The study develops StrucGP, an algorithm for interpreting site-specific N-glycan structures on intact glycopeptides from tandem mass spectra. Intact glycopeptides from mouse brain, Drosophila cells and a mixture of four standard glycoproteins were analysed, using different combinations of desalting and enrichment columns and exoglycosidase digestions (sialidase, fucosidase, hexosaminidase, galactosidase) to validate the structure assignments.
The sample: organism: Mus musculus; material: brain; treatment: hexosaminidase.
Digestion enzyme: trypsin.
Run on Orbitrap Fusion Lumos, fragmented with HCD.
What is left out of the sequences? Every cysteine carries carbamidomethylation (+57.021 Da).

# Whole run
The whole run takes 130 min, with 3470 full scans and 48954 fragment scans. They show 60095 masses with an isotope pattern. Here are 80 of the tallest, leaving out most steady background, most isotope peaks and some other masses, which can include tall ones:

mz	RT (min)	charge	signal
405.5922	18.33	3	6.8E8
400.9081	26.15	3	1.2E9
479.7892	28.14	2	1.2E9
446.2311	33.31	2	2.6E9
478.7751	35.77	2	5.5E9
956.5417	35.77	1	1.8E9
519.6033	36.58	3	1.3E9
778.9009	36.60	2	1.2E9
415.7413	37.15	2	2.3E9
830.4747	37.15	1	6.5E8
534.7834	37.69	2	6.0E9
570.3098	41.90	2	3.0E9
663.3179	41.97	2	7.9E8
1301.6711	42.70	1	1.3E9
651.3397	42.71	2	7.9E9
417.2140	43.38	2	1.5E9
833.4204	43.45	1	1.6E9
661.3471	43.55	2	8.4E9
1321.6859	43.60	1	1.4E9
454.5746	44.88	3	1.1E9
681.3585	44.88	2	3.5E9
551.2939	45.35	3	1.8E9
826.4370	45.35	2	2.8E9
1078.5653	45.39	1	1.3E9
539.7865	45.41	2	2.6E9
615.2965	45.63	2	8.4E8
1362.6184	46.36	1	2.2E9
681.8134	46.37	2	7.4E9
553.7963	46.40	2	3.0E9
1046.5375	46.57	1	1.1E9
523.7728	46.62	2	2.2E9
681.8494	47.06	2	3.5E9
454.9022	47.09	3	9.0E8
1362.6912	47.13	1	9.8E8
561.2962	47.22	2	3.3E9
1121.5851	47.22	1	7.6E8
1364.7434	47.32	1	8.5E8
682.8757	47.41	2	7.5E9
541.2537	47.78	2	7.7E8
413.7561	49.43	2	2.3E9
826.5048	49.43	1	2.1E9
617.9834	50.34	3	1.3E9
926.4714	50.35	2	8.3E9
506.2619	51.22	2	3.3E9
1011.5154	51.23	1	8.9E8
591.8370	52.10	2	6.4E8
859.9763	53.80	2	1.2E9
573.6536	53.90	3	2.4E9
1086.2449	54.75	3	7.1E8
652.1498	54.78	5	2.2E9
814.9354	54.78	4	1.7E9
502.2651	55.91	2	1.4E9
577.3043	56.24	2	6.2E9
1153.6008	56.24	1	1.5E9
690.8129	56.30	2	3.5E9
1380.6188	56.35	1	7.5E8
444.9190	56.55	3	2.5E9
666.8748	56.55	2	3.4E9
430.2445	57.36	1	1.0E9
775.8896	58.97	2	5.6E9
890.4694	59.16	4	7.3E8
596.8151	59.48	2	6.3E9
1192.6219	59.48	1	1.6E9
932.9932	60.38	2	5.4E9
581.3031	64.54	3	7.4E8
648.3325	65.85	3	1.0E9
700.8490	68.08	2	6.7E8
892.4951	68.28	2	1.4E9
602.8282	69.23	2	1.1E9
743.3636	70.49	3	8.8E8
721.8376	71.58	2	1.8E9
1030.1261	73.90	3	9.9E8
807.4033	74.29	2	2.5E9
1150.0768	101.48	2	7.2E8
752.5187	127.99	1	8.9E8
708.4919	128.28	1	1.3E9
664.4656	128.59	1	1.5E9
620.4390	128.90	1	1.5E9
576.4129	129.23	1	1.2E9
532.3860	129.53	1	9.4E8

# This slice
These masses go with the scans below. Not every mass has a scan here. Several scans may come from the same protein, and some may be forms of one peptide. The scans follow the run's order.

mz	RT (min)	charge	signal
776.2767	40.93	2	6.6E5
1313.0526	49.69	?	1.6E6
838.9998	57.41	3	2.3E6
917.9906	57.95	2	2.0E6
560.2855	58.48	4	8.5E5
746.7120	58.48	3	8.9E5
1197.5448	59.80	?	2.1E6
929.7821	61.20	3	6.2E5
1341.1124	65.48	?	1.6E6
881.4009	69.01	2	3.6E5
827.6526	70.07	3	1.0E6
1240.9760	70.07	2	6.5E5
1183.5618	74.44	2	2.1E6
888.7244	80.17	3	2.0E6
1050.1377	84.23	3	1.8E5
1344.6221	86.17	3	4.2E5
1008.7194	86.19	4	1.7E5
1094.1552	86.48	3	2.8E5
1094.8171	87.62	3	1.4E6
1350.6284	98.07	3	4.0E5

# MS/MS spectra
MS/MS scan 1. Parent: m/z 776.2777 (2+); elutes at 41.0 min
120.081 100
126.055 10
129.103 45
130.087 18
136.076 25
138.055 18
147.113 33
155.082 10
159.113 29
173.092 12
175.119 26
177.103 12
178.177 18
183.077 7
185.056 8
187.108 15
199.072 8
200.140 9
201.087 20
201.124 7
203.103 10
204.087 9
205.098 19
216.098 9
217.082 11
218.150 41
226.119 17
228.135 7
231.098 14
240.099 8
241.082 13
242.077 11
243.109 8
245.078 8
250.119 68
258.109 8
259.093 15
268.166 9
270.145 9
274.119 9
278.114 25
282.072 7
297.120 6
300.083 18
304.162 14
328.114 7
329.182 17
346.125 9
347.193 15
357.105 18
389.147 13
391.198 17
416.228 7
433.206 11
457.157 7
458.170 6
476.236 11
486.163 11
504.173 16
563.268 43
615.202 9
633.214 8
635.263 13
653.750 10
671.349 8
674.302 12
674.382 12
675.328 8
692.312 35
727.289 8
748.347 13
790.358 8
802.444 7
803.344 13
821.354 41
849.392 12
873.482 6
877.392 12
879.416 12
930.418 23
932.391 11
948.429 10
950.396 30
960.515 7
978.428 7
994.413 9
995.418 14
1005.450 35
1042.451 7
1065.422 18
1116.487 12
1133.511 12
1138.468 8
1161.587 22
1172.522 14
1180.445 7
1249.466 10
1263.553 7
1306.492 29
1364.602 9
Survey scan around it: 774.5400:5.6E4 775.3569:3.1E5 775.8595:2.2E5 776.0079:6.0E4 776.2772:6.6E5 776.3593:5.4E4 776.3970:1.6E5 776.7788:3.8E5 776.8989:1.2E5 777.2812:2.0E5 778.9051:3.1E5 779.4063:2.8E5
Peak annotations: 147.113 = y1 | 218.150 = y2 | 347.193 = y3 | 476.236 = y4 | 563.268 = y5 | 692.312 = y6 | 821.354 = y7 | 950.396 = y8 | 1065.422 = y9 | 1180.445 = y10 | 205.098 = b2 | 129.103 = y1-H2O | 130.087 = y1-NH3 | 200.140 = y2-H2O | 201.124 = y2-NH3 | 329.182 = y3-H2O | 674.302 = y6-H2O | 803.344 = y7-H2O | 932.391 = y8-H2O | 1249.466 = y11-H3PO4 | 1306.492 = y12-H3PO4 | 653.750 = y12-H3PO4++ | 274.119 = b3-H3PO4 | 389.147 = b4-H3PO4 | 504.173 = b5-H3PO4 | 633.214 = b6-H3PO4 | 177.103 = a2 | 727.289 = precursor-H3PO4++ | 328.114 = internal EES-H2O | 346.125 = internal EES | 120.081 = imm. F
Potential peptides:
  FGS(ph)DDEEESEEAK, probability 99%
From: Elongation factor 1-beta (Eef1b, O70251) (or a close relative)

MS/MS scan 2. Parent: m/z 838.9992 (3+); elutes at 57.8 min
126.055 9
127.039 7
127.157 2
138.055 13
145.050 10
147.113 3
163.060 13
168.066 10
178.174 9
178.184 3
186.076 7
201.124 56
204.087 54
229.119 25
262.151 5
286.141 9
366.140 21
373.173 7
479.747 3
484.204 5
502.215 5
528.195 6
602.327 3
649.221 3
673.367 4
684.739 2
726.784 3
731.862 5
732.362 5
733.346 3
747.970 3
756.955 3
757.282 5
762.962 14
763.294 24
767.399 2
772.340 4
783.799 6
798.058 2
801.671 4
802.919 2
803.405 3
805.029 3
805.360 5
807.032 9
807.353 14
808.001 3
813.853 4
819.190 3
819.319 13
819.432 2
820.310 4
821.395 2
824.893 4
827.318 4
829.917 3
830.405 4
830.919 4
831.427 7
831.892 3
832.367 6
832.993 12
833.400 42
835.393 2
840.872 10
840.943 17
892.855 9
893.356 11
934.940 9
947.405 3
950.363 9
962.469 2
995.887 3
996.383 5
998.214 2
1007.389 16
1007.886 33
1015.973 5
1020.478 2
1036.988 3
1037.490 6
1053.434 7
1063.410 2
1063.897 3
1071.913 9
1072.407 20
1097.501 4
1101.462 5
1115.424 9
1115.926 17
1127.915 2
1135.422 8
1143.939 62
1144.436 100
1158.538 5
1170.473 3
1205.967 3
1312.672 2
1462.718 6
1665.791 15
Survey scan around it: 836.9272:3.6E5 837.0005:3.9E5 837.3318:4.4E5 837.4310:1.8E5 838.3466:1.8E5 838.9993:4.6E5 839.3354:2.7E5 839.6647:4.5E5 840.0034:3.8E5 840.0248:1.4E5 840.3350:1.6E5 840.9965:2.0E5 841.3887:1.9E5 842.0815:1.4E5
Peak annotations: 262.151 = y2 | 783.799 = y13++ | 819.319 = y14++ | 892.855 = y15++ | 950.363 = y16++ | 1007.389 = y17++ | 1071.913 = y18++ | 1115.424 = y19++ | 1143.939 = y20++ | 762.962 = y20+++ | 229.119 = b2 | 286.141 = b3 | 373.173 = b4 | 502.215 = b5 | 1135.422 = y20-NH3++ | 484.204 = b5-H2O | 201.124 = a2 | 832.993 = precursor-H2O+++ | 763.294 = y20+++ isotope | 893.356 = y15++ isotope | 1007.886 = y17++ isotope | 1072.407 = y18++ isotope | 1115.926 = y19++ isotope | 1144.436 = y20++ isotope
Potential peptides:
  DIGSENDFADDEHSTFEDNDSR, probability 90%
From: Sodium channel protein type 2 subunit alpha (Scn2a, B1AWN6)

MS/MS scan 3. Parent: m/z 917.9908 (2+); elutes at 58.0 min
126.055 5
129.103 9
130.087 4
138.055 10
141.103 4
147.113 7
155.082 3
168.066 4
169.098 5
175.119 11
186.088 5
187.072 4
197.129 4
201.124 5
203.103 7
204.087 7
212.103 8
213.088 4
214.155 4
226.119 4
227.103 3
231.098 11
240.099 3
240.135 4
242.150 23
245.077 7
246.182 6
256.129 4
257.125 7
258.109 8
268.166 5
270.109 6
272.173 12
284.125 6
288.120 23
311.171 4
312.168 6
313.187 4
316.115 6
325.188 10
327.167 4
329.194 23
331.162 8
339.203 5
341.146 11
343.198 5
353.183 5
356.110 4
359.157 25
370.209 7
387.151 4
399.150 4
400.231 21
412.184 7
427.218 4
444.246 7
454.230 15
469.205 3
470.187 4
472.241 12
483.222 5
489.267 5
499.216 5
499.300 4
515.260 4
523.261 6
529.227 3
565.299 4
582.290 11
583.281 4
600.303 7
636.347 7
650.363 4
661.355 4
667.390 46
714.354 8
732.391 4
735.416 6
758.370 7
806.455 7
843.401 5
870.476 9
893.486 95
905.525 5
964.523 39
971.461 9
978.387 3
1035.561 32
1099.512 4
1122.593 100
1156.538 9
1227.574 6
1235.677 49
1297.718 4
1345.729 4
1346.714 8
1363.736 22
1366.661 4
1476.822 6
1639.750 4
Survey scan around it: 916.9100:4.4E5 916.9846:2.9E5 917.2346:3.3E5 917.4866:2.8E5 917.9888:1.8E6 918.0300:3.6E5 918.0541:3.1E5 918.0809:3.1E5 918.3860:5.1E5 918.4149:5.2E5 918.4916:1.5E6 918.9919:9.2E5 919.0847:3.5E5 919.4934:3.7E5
Peak annotations: 175.119 = y1 | 329.194 = y3 | 400.231 = y4 | 499.300 = y5 | 667.390 = y7 | 893.486 = y9 | 964.523 = y10 | 1035.561 = y11 | 1122.593 = y12 | 1235.677 = y13 | 1363.736 = y14 | 1476.822 = y15 | 231.098 = b2 | 288.120 = b3 | 359.157 = b4 | 472.241 = b5 | 600.303 = b6 | 312.168 = y3-NH3 | 650.363 = y7-NH3 | 1345.729 = y14-H2O | 1346.714 = y14-NH3 | 213.088 = b2-H2O | 270.109 = b3-H2O | 341.146 = b4-H2O | 454.230 = b5-H2O | 582.290 = b6-H2O | 203.103 = a2 | 331.162 = a4 | 444.246 = a5 | 141.103 = internal AP-CO | 155.082 = internal PG | 169.098 = internal AP | 187.072 = internal EG | 201.124 = internal IS | 214.155 = internal LQ-CO | 226.119 = internal APG | 227.103 = internal PE | 240.099 = internal EGA-H2O | 240.135 = internal AAP | 242.150 = internal LQ | 258.109 = internal EGA | 268.166 = internal PAV | 313.187 = internal ALQ | 325.188 = internal VAPG | 327.167 = internal SAAP | 339.203 = internal PAVA | 343.198 = internal ISAA | 370.209 = internal GALQ | 565.299 = internal PEPAVA
Potential peptides:
  TEGALQISAAPEPAVAPGR, probability 99%
From: SH3 and multiple ankyrin repeat domains protein 2 (Shank2, Q80Z38)
Apparently also in the isolation window: DEAAAAAGGEGAAAPGEQAGGAGAEGAAGGEPR (3+), giving 245.077 = b2 | 272.173 = y2 | 316.115 = b3 | 387.151 = b4 | 515.260 = y5 | 529.227 = b6 | 714.354 = y8 | 843.401 = y9 | 971.461 = y11 | 1099.512 = y13 | 1156.538 = y14 | 1227.574 = y15

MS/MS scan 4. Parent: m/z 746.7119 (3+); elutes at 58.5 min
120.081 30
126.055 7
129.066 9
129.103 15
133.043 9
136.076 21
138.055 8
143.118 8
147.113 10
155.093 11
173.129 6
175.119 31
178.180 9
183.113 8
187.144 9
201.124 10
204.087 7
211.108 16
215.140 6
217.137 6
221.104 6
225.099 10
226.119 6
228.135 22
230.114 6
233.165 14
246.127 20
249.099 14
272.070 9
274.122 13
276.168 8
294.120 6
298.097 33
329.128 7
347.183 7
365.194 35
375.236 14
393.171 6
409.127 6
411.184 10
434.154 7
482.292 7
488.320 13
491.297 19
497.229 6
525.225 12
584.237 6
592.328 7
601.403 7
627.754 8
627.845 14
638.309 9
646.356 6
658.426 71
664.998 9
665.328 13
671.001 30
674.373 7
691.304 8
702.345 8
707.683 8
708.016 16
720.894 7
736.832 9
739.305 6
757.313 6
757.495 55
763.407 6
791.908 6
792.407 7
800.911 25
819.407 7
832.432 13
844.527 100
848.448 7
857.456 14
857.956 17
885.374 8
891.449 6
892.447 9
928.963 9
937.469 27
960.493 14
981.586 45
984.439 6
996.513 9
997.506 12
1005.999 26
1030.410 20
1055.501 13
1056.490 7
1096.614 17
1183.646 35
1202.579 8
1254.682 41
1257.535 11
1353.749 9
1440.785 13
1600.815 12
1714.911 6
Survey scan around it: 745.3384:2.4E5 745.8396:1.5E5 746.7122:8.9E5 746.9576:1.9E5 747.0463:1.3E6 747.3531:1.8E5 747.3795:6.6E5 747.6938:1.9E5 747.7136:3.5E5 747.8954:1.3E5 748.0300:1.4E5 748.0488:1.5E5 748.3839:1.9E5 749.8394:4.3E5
Peak annotations: 175.119 = y1 | 375.236 = y3 | 488.320 = y4 | 601.403 = y5 | 658.426 = y6 | 757.495 = y7 | 844.527 = y8 | 981.586 = y9 | 491.297 = y9++ | 1096.614 = y10 | 1183.646 = y11 | 592.328 = y11++ | 1254.682 = y12 | 627.845 = y12++ | 1353.749 = y13 | 1440.785 = y14 | 720.894 = y14++ | 1600.815 = y15 | 800.911 = y15++ | 857.456 = y16++ | 937.469 = y17++ | 1005.999 = y18++ | 671.001 = y18+++ | 228.135 = b2 | 365.194 = b3 | 525.225 = b4 | 638.309 = b5 | 885.374 = b7 | 984.439 = b8 | 1257.535 = b11 | 482.292 = y9-H2O++ | 791.908 = y15-H2O++ | 848.448 = y16-H2O++ | 928.963 = y17-NH3++ | 211.108 = b2-NH3 | 347.183 = b3-H2O | 497.229 = a4 | 173.129 = internal LS-CO | 183.113 = internal LS-H2O | 201.124 = internal LS | 225.099 = internal HS | 246.127 = internal CI-CO | 274.122 = internal CI | 298.097 = internal HC | 411.184 = internal HCI | 434.154 = internal CIC | 133.043 = imm. C(cam) | 792.407 = y15-H2O++ isotope | 857.956 = y16++ isotope
Potential peptides:
  VQHCICSVASDHSVGLLSLR, probability 99%
From: WD repeat-containing protein 7 (Wdr7, Q920I9)

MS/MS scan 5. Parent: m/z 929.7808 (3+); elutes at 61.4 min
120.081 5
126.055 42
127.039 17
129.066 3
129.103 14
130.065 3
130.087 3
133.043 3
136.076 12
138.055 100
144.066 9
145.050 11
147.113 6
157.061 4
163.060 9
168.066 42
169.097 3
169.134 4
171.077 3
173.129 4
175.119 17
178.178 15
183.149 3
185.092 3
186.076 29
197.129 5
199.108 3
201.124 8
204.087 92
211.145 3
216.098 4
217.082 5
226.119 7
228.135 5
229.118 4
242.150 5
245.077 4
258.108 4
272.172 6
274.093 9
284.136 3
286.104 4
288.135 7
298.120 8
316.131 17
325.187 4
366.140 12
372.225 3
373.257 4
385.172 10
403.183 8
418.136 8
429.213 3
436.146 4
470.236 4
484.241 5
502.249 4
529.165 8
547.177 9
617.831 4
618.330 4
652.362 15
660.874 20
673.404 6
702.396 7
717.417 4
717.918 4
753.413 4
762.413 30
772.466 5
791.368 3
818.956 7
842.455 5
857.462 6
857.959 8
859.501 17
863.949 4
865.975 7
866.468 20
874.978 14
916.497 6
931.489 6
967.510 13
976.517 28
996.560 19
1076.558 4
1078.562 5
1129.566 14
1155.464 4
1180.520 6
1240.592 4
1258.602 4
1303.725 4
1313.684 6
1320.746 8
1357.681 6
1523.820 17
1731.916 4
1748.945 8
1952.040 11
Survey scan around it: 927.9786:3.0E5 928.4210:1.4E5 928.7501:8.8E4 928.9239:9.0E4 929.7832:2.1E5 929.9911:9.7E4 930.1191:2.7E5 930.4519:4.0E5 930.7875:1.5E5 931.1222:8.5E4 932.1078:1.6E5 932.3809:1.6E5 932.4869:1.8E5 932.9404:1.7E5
Peak annotations: 175.119 = y1 | 373.257 = y3 | 673.404 = y6 | 772.466 = y7 | 859.501 = y8 | 996.560 = y9 | 1320.746 = y12 | 660.874 = y12++ | 717.417 = y13++ | 316.131 = b2 | 429.213 = b3 | 1076.558 = b9 | 1303.725 = y12-NH3 | 652.362 = y12-NH3++ | 298.120 = b2-H2O | 288.135 = a2 | 138.055 = oxonium HexNAc fragment | 144.066 = oxonium HexNAc fragment | 168.066 = oxonium HexNAc-2H2O | 186.076 = oxonium HexNAc-H2O | 204.087 = oxonium HexNAc | 366.140 = oxonium HexHexNAc | 874.978 = Y0++ | 976.517 = Y1++ | 1748.945 = Y0 | 1952.040 = Y1 | 183.149 = internal LP-CO | 211.145 = internal LP | 228.135 = internal LN | 325.187 = internal PLN | 717.918 = y13++ isotope
Potential peptides:
  EWLPLNHSVNSVVVR, glycosylated (about 1038 Da of glycan, composition uncertain), probability 90%
From: Attractin (Atrn, Q9WU60)

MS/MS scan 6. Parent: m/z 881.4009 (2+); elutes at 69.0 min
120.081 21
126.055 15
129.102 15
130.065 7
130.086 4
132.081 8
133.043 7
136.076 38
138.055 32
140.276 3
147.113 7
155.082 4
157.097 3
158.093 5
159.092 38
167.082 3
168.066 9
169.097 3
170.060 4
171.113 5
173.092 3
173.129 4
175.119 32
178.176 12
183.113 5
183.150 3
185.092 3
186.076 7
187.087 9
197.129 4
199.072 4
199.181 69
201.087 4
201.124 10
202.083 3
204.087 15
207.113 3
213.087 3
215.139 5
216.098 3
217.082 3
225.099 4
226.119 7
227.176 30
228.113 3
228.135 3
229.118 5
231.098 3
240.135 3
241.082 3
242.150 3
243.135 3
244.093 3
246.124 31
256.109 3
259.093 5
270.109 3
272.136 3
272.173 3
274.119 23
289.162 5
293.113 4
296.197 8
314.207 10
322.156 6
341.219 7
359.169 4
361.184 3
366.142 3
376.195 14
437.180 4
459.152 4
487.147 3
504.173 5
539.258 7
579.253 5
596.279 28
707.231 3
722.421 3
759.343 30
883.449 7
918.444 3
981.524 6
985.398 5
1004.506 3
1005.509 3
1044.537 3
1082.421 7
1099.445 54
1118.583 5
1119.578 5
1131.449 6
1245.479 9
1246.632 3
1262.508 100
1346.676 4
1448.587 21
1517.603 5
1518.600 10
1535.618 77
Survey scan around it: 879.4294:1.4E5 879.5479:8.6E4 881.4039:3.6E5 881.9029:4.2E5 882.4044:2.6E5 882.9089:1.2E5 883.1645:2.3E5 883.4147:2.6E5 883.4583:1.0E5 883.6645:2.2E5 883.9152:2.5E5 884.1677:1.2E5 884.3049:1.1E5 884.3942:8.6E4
Peak annotations: 175.119 = y1 | 289.162 = y2 | 376.195 = y3 | 539.258 = y4 | 596.279 = y5 | 759.343 = y6 | 1099.445 = y9 | 1262.508 = y10 | 1448.587 = y11 | 1535.618 = y12 | 227.176 = b2 | 314.207 = b3 | 158.093 = y1-NH3 | 272.136 = y2-NH3 | 359.169 = y3-NH3 | 579.253 = y5-NH3 | 985.398 = y8-NH3 | 1082.421 = y9-NH3 | 1245.479 = y10-NH3 | 1517.603 = y12-H2O | 1518.600 = y12-NH3 | 296.197 = b3-H2O | 199.181 = a2 | 173.129 = internal IS-CO | 183.113 = internal IS-H2O | 201.124 = internal IS | 202.083 = internal SN | 216.098 = internal NE-CO | 244.093 = internal NE | 246.124 = internal SW-CO | 256.109 = internal SW-H2O | 274.119 = internal SW | 293.113 = internal EY | 437.180 = internal SWY | 504.173 = internal YD(-h2o)NE | 136.076 = imm. Y | 159.092 = imm. W
Potential peptides:
  LISWYD(-h2o)NEYGYSNR, probability 90%
From: Glyceraldehyde-3-phosphate dehydrogenase (Gapdh, P16858) (or a close relative)

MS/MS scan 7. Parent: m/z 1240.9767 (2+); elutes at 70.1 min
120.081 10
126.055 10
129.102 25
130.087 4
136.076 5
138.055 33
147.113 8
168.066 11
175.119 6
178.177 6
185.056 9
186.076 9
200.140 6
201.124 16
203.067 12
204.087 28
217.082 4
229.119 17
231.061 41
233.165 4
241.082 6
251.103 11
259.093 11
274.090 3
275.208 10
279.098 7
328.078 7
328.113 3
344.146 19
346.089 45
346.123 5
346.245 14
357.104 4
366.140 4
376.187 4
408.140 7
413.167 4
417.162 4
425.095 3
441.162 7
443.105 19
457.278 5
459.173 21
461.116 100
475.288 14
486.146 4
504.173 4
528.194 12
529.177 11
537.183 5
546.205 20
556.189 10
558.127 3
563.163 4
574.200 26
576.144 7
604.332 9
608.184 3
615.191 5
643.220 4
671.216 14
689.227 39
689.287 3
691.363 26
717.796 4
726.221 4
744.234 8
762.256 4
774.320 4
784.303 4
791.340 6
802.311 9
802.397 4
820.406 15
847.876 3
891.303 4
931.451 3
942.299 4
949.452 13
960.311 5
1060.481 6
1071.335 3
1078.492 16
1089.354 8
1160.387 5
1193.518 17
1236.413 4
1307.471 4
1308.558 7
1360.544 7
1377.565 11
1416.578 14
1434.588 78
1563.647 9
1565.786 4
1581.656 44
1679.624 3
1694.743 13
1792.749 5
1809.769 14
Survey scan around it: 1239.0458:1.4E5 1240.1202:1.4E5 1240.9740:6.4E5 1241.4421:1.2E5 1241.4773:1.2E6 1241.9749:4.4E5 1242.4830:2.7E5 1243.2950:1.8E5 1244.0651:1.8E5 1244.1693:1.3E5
Peak annotations: 147.113 = y1 | 275.208 = y2 | 346.245 = y3 | 475.288 = y4 | 604.332 = y5 | 691.363 = y6 | 820.406 = y7 | 949.452 = y8 | 1078.492 = y9 | 1193.518 = y10 | 1679.624 = y14 | 231.061 = b2 | 346.089 = b3 | 461.116 = b4 | 574.200 = b5 | 689.227 = b6 | 802.311 = b7 | 129.102 = y1-H2O | 130.087 = y1-NH3 | 457.278 = y4-H2O | 802.397 = y7-H2O | 1060.481 = y9-H2O | 1377.565 = y12-H3PO4 | 689.287 = y12-H3PO4++ | 1434.588 = y13-H3PO4 | 717.796 = y13-H3PO4++ | 1581.656 = y14-H3PO4 | 791.340 = y14-H3PO4++ | 1694.743 = y15-H3PO4 | 847.876 = y15-H3PO4++ | 1809.769 = y16-H3PO4 | 328.078 = b3-H2O | 443.105 = b4-H2O | 556.189 = b5-H2O | 671.216 = b6-H2O | 784.303 = b7-H2O | 203.067 = a2 | 546.205 = a5 | 774.320 = a7 | 200.140 = internal AK | 201.124 = internal DI-CO | 217.082 = internal ES | 229.119 = internal DI | 241.082 = internal EE-H2O | 259.093 = internal EE | 328.113 = internal EES-H2O | 344.146 = internal DDI | 346.123 = internal EES | 376.187 = internal DLF | 417.162 = internal SEEA | 459.173 = internal DDDI | 120.081 = imm. F
Potential peptides:
  DDDDIDLFGS(ph)DDEEESEEAKK, probability 99%
From: Elongation factor 1-beta (Eef1b, O70251)

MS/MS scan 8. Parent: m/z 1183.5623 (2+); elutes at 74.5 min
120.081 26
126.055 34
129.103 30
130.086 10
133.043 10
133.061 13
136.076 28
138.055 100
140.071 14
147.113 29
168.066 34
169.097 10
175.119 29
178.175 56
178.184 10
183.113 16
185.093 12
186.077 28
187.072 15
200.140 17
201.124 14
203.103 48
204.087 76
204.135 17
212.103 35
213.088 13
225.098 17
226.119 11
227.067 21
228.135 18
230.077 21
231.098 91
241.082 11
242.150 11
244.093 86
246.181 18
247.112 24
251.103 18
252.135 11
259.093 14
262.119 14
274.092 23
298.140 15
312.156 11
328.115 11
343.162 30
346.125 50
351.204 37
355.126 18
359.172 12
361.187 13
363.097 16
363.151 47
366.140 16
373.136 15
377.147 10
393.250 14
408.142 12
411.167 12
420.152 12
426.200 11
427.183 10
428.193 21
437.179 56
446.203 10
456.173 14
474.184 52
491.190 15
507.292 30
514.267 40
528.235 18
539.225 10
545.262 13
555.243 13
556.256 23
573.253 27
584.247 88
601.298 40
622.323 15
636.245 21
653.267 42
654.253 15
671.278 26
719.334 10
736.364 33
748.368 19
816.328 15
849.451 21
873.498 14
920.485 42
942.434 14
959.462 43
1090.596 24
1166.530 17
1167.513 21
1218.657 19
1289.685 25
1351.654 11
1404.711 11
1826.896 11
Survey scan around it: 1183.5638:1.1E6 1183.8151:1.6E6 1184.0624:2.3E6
Peak annotations: 147.113 = y1 | 246.181 = y2 | 393.250 = y3 | 507.292 = y4 | 622.323 = y5 | 736.364 = y6 | 849.451 = y7 | 920.485 = y8 | 1090.596 = y10 | 1218.657 = y12 | 1289.685 = y13 | 1404.711 = y14 | 1826.896 = y18 | 129.103 = y1-H2O | 130.086 = y1-NH3 | 719.334 = y6-NH3 | 120.081 = imm. F
Potential peptides:
  NSNSHSSTFDAGAGIALNDNFVK, probability 90%
From: Glyceraldehyde-3-phosphate dehydrogenase (Gapdh, P16858)

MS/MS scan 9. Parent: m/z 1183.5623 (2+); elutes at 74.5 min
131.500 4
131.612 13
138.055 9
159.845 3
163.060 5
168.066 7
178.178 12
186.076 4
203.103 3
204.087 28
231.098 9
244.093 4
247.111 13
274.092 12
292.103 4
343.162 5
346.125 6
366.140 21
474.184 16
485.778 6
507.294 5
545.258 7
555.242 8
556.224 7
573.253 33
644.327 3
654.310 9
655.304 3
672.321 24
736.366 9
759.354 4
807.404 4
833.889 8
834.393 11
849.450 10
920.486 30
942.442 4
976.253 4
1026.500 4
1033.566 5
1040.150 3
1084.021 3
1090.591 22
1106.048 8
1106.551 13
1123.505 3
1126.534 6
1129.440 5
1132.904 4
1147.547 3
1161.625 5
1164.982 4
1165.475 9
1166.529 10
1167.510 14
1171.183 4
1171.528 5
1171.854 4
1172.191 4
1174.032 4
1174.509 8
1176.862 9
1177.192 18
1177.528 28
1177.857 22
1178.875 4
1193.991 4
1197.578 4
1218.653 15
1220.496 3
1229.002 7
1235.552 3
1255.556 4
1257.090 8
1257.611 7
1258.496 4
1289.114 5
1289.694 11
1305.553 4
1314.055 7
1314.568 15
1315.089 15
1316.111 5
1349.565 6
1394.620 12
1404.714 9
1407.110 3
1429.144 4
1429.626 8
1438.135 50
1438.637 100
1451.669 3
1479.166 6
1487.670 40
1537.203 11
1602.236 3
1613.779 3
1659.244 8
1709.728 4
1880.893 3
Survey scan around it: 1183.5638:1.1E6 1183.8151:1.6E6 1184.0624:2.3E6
Same precursor as scan 8 and at about the same time. Recurring here: scan 8's y4, y6, y7, y8, y10, y12, y13 and y14.
Peak annotations: 507.294 = y4 | 736.366 = y6 | 849.450 = y7 | 920.486 = y8 | 1033.566 = y9 | 1090.591 = y10 | 1161.625 = y11 | 1218.653 = y12 | 1289.694 = y13 | 1404.714 = y14 | 1126.534 = y22++
Potential peptides:
  NSNSHSSTFDAGAGIALNDNFVK, probability 90%
From: Glyceraldehyde-3-phosphate dehydrogenase (Gapdh, P16858)

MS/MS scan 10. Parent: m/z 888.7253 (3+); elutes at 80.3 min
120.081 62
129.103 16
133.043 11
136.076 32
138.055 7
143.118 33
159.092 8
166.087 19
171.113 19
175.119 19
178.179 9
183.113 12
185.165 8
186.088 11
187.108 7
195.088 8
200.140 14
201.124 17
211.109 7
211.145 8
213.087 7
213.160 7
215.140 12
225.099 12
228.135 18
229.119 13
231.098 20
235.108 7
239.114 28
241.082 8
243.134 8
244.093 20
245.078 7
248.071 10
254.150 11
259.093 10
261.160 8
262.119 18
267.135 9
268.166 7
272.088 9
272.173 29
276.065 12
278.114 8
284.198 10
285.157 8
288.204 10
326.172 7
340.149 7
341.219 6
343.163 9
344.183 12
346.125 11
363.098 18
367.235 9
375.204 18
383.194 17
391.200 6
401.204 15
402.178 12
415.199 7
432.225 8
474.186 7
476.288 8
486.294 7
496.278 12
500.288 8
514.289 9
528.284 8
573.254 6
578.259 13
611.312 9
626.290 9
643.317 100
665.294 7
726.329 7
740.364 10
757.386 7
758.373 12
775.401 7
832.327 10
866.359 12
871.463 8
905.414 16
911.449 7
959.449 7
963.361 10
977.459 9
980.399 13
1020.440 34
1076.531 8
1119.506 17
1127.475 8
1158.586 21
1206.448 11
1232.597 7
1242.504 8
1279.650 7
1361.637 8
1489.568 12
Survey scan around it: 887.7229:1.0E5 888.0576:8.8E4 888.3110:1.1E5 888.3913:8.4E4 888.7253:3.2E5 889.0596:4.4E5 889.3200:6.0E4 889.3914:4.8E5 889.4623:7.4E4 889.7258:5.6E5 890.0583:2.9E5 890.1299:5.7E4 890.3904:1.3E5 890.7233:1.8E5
Peak annotations: 166.087 = y1 | 267.135 = y2 | 578.259 = y5 | 665.294 = y6 | 866.359 = y8 | 1127.475 = y10 | 1242.504 = y11 | 1489.568 = y13 | 171.113 = b2 | 284.198 = b3 | 341.219 = b4 | 977.459 = b9 | 1076.531 = b10 | 959.449 = b9-H2O | 143.118 = a2 | 343.163 = internal DQV | 346.125 = internal TED | 363.098 = internal SCD | 474.186 = internal TEDQ | 120.081 = imm. F | 133.043 = imm. C(cam) | 136.076 = imm. Y
Potential peptides:
  GILGYTEDQVVSCDFNSNSHSSTF, probability 99%
From: Glyceraldehyde-3-phosphate dehydrogenase (Gapdh, P16858)

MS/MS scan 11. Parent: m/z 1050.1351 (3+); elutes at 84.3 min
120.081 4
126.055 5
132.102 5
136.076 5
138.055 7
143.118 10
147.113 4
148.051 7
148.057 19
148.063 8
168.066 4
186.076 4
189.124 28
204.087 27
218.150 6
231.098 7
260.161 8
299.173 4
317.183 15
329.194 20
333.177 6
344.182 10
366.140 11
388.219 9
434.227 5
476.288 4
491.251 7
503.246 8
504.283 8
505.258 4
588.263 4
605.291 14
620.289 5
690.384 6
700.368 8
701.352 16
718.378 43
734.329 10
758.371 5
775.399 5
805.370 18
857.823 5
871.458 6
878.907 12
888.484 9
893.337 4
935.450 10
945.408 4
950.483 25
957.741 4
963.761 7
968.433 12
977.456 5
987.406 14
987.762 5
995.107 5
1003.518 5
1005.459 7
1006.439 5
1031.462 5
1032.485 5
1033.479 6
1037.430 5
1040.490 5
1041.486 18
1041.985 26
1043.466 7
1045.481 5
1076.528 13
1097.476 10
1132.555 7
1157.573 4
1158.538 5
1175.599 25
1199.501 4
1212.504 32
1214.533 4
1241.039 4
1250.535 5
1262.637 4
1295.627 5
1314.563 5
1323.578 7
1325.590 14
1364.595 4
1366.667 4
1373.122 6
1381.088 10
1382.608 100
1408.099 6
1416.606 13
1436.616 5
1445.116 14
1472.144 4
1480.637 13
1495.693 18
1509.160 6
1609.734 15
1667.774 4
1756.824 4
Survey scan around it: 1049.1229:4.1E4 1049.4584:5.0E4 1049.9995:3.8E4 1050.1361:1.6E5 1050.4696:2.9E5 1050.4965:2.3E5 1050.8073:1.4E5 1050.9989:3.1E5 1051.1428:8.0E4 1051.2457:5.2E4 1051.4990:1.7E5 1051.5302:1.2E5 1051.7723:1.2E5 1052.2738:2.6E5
Peak annotations: 132.102 = y1 | 189.124 = y2 | 260.161 = y3 | 317.183 = y4 | 388.219 = y5 | 503.246 = y6 | 987.406 = y19++ | 504.283 = b5 | 977.456 = b9 | 1076.528 = b10 | 1175.599 = b11 | 1262.637 = b12 | 1323.578 = b24++ | 1381.088 = b25++ | 1416.606 = b26++ | 1445.116 = b27++ | 1480.637 = b28++ | 1509.160 = b29++ | 299.173 = y4-H2O | 1241.039 = b23-H2O++ | 1314.563 = b24-H2O++ | 1408.099 = b26-NH3++ | 1436.616 = b27-NH3++ | 143.118 = a2 | 476.288 = a5 | 120.081 = imm. F | 136.076 = imm. Y
Potential peptides:
  GILGYTEDQVVSCDFNSNSHSSTFDAGAGI, probability 90%
From: Glyceraldehyde-3-phosphate dehydrogenase (Gapdh, P16858)

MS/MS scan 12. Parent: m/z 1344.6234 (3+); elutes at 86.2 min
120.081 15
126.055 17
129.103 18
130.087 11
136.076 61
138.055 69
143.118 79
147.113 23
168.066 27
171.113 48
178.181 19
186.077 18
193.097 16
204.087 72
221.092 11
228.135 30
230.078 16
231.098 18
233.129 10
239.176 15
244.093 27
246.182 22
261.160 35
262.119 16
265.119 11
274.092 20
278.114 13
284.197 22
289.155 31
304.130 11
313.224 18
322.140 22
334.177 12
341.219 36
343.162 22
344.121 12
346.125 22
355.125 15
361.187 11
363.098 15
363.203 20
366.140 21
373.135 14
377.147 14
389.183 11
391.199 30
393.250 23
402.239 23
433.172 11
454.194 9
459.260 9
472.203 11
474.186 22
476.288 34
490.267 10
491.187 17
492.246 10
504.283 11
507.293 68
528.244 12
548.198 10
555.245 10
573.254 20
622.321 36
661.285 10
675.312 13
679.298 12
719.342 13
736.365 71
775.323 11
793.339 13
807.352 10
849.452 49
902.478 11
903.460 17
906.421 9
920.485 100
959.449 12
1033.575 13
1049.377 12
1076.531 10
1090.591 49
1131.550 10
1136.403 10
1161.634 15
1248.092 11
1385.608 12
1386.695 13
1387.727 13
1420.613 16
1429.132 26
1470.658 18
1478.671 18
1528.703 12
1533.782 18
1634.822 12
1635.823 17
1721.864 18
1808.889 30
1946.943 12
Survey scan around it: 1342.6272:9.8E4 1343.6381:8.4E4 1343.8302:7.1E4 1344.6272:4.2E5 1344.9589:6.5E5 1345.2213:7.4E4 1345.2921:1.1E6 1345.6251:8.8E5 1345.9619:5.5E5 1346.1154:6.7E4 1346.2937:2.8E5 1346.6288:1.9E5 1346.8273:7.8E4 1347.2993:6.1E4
Compared with scan 11, the neutral mass is about 883.46 Da heavier. Shared peaks include that scan's b5 and b10. Shifted by that mass, divided by the ion's charge: scan 11's y6 to 1386.695 (y14 here), y19++ to 1429.132 (y27++ here).
Peak annotations: 147.113 = y1 | 246.182 = y2 | 393.250 = y3 | 507.293 = y4 | 622.321 = y5 | 736.365 = y6 | 849.452 = y7 | 920.485 = y8 | 1033.575 = y9 | 1090.591 = y10 | 1161.634 = y11 | 1386.695 = y14 | 1533.782 = y15 | 1634.822 = y16 | 1721.864 = y17 | 1808.889 = y18 | 1248.092 = y24++ | 1385.608 = y26++ | 1429.132 = y27++ | 1478.671 = y28++ | 171.113 = b2 | 284.197 = b3 | 341.219 = b4 | 504.283 = b5 | 1076.531 = b10 | 129.103 = y1-H2O | 130.087 = y1-NH3 | 490.267 = y4-NH3 | 719.342 = y6-NH3 | 902.478 = y8-H2O | 903.460 = y8-NH3 | 1420.613 = y27-NH3++ | 959.449 = b9-H2O | 143.118 = a2 | 313.224 = a4 | 476.288 = a5 | 193.097 = internal GY-CO | 221.092 = internal GY | 228.135 = internal QV | 230.078 = internal ND | 231.098 = internal TE | 244.093 = internal DQ | 262.119 = internal FN | 265.119 = internal YT | 304.130 = internal GYT-H2O | 322.140 = internal GYT | 334.177 = internal LGY | 343.162 = internal DQV | 344.121 = internal NDN | 346.125 = internal TED | 355.125 = internal EDQ-H2O | 361.187 = internal NFV | 363.098 = internal SCD | 373.135 = internal EDQ | 377.147 = internal DFN | 433.172 = internal STFD(-h2o) | 472.203 = internal EDQV | 474.186 = internal TEDQ | 491.187 = internal NDNF | 120.081 = imm. F | 136.076 = imm. Y | 1635.823 = y16 isotope
Potential peptides:
  GILGYTEDQVVSCDFNSNSHSSTFD(-h2o)AGAGIALNDNFVK, probability 85%
From: Glyceraldehyde-3-phosphate dehydrogenase (Gapdh, P16858)

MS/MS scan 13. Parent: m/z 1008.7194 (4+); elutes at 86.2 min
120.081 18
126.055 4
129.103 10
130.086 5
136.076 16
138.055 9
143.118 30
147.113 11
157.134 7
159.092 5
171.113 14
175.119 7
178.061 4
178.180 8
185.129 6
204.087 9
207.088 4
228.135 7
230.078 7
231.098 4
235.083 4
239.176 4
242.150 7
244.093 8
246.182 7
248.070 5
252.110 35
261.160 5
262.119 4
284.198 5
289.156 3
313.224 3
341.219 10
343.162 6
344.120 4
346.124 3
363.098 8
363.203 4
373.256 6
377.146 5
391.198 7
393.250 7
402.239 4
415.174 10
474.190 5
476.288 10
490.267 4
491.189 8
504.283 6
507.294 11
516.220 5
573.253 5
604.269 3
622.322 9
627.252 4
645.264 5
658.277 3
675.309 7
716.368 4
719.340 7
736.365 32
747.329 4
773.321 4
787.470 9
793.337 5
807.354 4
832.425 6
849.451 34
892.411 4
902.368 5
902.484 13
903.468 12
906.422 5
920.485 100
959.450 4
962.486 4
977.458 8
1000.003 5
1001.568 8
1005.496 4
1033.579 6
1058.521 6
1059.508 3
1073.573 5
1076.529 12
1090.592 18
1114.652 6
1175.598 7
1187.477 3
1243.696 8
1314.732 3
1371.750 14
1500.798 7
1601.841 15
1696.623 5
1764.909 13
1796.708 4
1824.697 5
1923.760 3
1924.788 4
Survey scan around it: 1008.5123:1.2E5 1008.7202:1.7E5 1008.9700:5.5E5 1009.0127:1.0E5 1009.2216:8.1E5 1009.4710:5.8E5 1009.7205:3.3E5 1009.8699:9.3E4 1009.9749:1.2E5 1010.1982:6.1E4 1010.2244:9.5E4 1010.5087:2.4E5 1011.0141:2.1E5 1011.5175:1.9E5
Peak annotations: nothing assigned
Potential peptides: unassigned

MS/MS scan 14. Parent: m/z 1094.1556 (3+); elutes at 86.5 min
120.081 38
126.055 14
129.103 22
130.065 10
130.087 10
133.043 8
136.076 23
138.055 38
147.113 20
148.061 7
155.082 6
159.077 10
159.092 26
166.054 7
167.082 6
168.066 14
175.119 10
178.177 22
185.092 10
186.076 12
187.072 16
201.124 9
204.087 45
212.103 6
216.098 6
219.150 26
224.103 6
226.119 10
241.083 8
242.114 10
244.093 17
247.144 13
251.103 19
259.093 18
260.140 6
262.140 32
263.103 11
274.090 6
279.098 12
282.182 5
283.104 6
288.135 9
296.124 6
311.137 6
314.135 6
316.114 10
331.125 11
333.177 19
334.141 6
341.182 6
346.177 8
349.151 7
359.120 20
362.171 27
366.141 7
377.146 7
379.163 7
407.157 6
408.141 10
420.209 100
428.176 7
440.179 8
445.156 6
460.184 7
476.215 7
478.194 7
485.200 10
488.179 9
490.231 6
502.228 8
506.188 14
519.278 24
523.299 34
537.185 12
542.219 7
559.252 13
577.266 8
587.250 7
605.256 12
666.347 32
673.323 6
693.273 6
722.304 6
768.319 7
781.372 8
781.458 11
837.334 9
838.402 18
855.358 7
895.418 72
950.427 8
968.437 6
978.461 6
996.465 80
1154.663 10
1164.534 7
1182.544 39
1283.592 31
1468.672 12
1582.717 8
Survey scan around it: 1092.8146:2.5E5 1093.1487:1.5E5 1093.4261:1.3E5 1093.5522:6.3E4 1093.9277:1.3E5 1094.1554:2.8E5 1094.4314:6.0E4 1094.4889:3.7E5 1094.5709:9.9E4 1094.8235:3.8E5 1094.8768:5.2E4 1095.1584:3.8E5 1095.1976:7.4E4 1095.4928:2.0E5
Peak annotations: 147.113 = y1 | 262.140 = y2 | 333.177 = y3 | 420.209 = y4 | 519.278 = y5 | 260.140 = y5++ | 666.347 = y6 | 781.372 = y7 | 838.402 = y8 | 895.418 = y9 | 996.465 = y10 | 1182.544 = y11 | 1283.592 = y12 | 1468.672 = y14 | 1582.717 = y15 | 247.144 = b2 | 362.171 = b3 | 490.231 = b5 | 605.256 = b6 | 768.319 = b7 | 855.358 = b8 | 968.437 = b9 | 129.103 = y1-H2O | 130.087 = y1-NH3 | 978.461 = y10-H2O | 1164.534 = y11-H2O | 587.250 = b6-H2O | 837.334 = b8-H2O | 950.427 = b9-H2O | 219.150 = a2 | 577.266 = a6 | 155.082 = internal GP | 159.077 = internal TG | 167.082 = internal PS-H2O | 185.092 = internal PS | 187.072 = internal DA | 201.124 = internal SL | 216.098 = internal TGG | 224.103 = internal SGP-H2O | 242.114 = internal SGP | 244.093 = internal EN | 251.103 = internal YS | 263.103 = internal FD | 279.098 = internal DY | 288.135 = internal TW | 296.124 = internal PSE-H2O | 314.135 = internal PSE | 331.125 = internal SEN | 334.141 = internal FDA | 359.120 = internal DAGD | 377.146 = internal GGDF | 407.157 = internal AGDY | 428.176 = internal PSEN | 485.200 = internal PSENG | 120.081 = imm. F | 133.043 = imm. C(cam) | 136.076 = imm. Y | 159.092 = imm. W
Potential peptides:
  VFDAGDYSLLCSGPSENGQTWTGGDFVSADK, probability 99%
From: WD repeat-containing protein 7 (Wdr7, Q920I9)

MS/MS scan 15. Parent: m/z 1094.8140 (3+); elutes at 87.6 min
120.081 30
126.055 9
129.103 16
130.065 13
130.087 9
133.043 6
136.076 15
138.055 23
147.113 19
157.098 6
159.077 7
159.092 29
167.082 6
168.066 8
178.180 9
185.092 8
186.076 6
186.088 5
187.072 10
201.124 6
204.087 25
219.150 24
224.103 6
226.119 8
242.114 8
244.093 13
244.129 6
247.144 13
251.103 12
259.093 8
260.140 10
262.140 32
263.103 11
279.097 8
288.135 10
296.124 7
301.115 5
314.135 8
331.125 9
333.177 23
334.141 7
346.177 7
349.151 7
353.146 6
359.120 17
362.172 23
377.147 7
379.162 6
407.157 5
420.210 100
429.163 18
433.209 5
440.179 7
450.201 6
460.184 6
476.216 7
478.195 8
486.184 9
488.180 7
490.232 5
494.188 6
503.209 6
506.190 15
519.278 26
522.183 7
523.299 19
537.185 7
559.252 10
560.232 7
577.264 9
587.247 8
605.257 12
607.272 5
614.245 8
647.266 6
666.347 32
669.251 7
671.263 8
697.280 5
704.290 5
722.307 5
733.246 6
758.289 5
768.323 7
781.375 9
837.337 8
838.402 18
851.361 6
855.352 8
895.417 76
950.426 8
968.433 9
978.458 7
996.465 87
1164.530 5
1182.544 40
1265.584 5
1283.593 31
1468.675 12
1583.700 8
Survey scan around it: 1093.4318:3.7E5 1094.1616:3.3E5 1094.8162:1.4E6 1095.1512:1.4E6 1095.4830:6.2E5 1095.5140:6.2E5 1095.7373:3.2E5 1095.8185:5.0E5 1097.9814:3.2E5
Peak annotations: 147.113 = y1 | 262.140 = y2 | 333.177 = y3 | 420.210 = y4 | 519.278 = y5 | 260.140 = y5++ | 666.347 = y6 | 781.375 = y7 | 838.402 = y8 | 895.417 = y9 | 996.465 = y10 | 1182.544 = y11 | 1283.593 = y12 | 1468.675 = y14 | 1583.700 = y15 | 247.144 = b2 | 362.172 = b3 | 433.209 = b4 | 490.232 = b5 | 605.257 = b6 | 768.323 = b7 | 855.352 = b8 | 968.433 = b9 | 129.103 = y1-H2O | 130.087 = y1-NH3 | 244.129 = y2-H2O | 978.458 = y10-H2O | 1164.530 = y11-H2O | 1265.584 = y12-H2O | 587.247 = b6-H2O | 837.337 = b8-H2O | 950.426 = b9-H2O | 219.150 = a2 | 577.264 = a6 | 157.098 = internal PS-CO | 159.077 = internal TG | 167.082 = internal PS-H2O | 185.092 = internal PS | 186.088 = internal GQ | 187.072 = internal DA | 201.124 = internal SL | 224.103 = internal SGP-H2O | 242.114 = internal SGP | 244.093 = internal DAG | 251.103 = internal YS | 263.103 = internal FD | 279.097 = internal DY | 288.135 = internal TW | 296.124 = internal PSE-H2O | 301.115 = internal N(deam)GQ | 314.135 = internal PSE | 331.125 = internal TGGD | 334.141 = internal FDA | 359.120 = internal DAGD | 377.147 = internal GGDF | 407.157 = internal AGDY | 429.163 = internal PSEN(deam) | 486.184 = internal PSEN(deam)G | 614.245 = internal PSEN(deam)GQ | 120.081 = imm. F | 133.043 = imm. C(cam) | 136.076 = imm. Y | 159.092 = imm. W
Potential peptides:
  VFDAGDYSLLCSGPSEN(deam)GQTWTGGDFVSADK via the M+1 peak, probability 90%
From: WD repeat-containing protein 7 (Wdr7, Q920I9)

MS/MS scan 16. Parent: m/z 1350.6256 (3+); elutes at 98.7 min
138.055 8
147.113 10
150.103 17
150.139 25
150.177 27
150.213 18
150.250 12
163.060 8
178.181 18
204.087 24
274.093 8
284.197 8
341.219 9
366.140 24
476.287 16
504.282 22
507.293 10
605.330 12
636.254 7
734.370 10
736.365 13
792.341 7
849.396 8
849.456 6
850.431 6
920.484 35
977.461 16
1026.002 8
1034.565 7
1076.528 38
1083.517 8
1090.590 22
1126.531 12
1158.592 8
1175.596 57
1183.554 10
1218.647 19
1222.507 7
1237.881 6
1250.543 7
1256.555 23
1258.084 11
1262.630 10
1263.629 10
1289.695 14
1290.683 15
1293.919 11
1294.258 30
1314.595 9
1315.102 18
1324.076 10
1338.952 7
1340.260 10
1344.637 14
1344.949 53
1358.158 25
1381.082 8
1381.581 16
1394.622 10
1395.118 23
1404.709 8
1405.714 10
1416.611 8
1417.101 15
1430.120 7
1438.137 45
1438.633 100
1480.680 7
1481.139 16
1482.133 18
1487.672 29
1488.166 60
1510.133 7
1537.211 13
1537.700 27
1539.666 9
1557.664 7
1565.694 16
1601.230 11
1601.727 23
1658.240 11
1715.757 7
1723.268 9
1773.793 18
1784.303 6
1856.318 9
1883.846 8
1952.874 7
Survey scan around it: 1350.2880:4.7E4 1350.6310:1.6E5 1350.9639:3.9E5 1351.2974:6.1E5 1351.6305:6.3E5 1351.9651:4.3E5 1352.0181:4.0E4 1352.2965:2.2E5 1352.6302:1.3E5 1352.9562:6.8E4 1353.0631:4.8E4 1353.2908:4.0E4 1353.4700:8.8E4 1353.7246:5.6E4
Compared with scan 12, this peptide measures about 18.01 Da heavier. Recurring here: that scan's b5, b10, y1, y4, y6, y7, y8 and y10. Shifted by that mass, divided by the ion's charge: that scan's y14 to 1404.709, y26++ to 1394.622, y27++ to 1438.137, y28++ to 1487.672.
Peak annotations: 147.113 = y1 | 507.293 = y4 | 736.365 = y6 | 849.456 = y7 | 920.484 = y8 | 1090.590 = y10 | 1218.647 = y12 | 1289.695 = y13 | 1404.709 = y14 | 1026.002 = y20++ | 1126.531 = y22++ | 1183.554 = y23++ | 1314.595 = y25++ | 1394.622 = y26++ | 1438.137 = y27++ | 1487.672 = y28++ | 1537.211 = y29++ | 1723.268 = y32++ | 1773.793 = y33++ | 1883.846 = y35++ | 1293.919 = y36+++ | 284.197 = b3 | 341.219 = b4 | 504.282 = b5 | 605.330 = b6 | 734.370 = b7 | 849.396 = b8 | 977.461 = b9 | 1076.528 = b10 | 1175.596 = b11 | 1262.630 = b12 | 1537.700 = b14 | 1381.082 = b25++ | 1416.611 = b26++ | 1565.694 = b30++ | 476.287 = a5 | 1344.949 = precursor-NH3+++ | 1263.629 = b12 isotope | 1294.258 = y36+++ isotope | 1315.102 = y25++ isotope | 1381.581 = b25++ isotope | 1395.118 = y26++ isotope | 1405.714 = y14 isotope | 1417.101 = b26++ isotope | 1438.633 = y27++ isotope | 1488.166 = y28++ isotope
Potential peptides:
  GILGYTEDQVVSCDFNSNSHSSTFDAGAGIALNDNFVK, probability 99%
From: Glyceraldehyde-3-phosphate dehydrogenase (Gapdh, P16858)

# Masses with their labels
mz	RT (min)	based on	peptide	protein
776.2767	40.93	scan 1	FGS(ph)DDEEESEEAK	Eef1b (or a close relative)
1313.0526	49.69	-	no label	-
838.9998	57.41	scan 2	DIGSENDFADDEHSTFEDNDSR	Scn2a
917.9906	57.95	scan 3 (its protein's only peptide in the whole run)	TEGALQISAAPEPAVAPGR	Shank2 (rests on one peptide)
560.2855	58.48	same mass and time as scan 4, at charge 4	VQHCICSVASDHSVGLLSLR	Wdr7
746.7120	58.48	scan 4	VQHCICSVASDHSVGLLSLR	Wdr7
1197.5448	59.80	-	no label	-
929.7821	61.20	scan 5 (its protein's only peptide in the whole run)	EWLPLNHSVNSVVVR with an N-glycan of about 1038 Da, composition not settled	Atrn (rests on one peptide)
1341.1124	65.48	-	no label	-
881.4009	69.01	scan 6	LISWYD(-h2o)NEYGYSNR	Gapdh (or a close relative)
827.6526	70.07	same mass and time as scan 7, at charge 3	DDDDIDLFGS(ph)DDEEESEEAKK	Eef1b
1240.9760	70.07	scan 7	DDDDIDLFGS(ph)DDEEESEEAKK	Eef1b
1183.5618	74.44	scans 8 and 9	NSNSHSSTFDAGAGIALNDNFVK	Gapdh
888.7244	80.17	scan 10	GILGYTEDQVVSCDFNSNSHSSTF	Gapdh
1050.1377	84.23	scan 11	GILGYTEDQVVSCDFNSNSHSSTFDAGAGI	Gapdh
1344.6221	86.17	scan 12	GILGYTEDQVVSCDFNSNSHSSTFD(-h2o)AGAGIALNDNFVK	Gapdh
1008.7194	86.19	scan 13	no label	-
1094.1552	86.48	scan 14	VFDAGDYSLLCSGPSENGQTWTGGDFVSADK	Wdr7
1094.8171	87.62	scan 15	VFDAGDYSLLCSGPSEN(deam)GQTWTGGDFVSADK via the M+1 peak	Wdr7
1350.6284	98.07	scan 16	GILGYTEDQVVSCDFNSNSHSSTFDAGAGIALNDNFVK	Gapdh

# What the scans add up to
- Scans 1 and 7: 2 peptides of Elongation factor 1-beta (Eef1b, O70251). These scans cover residues 97-117 of its 225 residues. 1 of the peptides could also come from a close relative.
- Scans 4, 14 and 15: 2 peptides of WD repeat-containing protein 7 (Wdr7, Q920I9). These scans cover residues 240-270 and 529-548 of its 1489 residues.
- Scans 6, 8, 9, 10, 11, 12 and 16: 5 peptides of Glyceraldehyde-3-phosphate dehydrogenase (Gapdh, P16858). These scans cover residues 270-321 of its 333 residues. 1 of the peptides could also come from a close relative.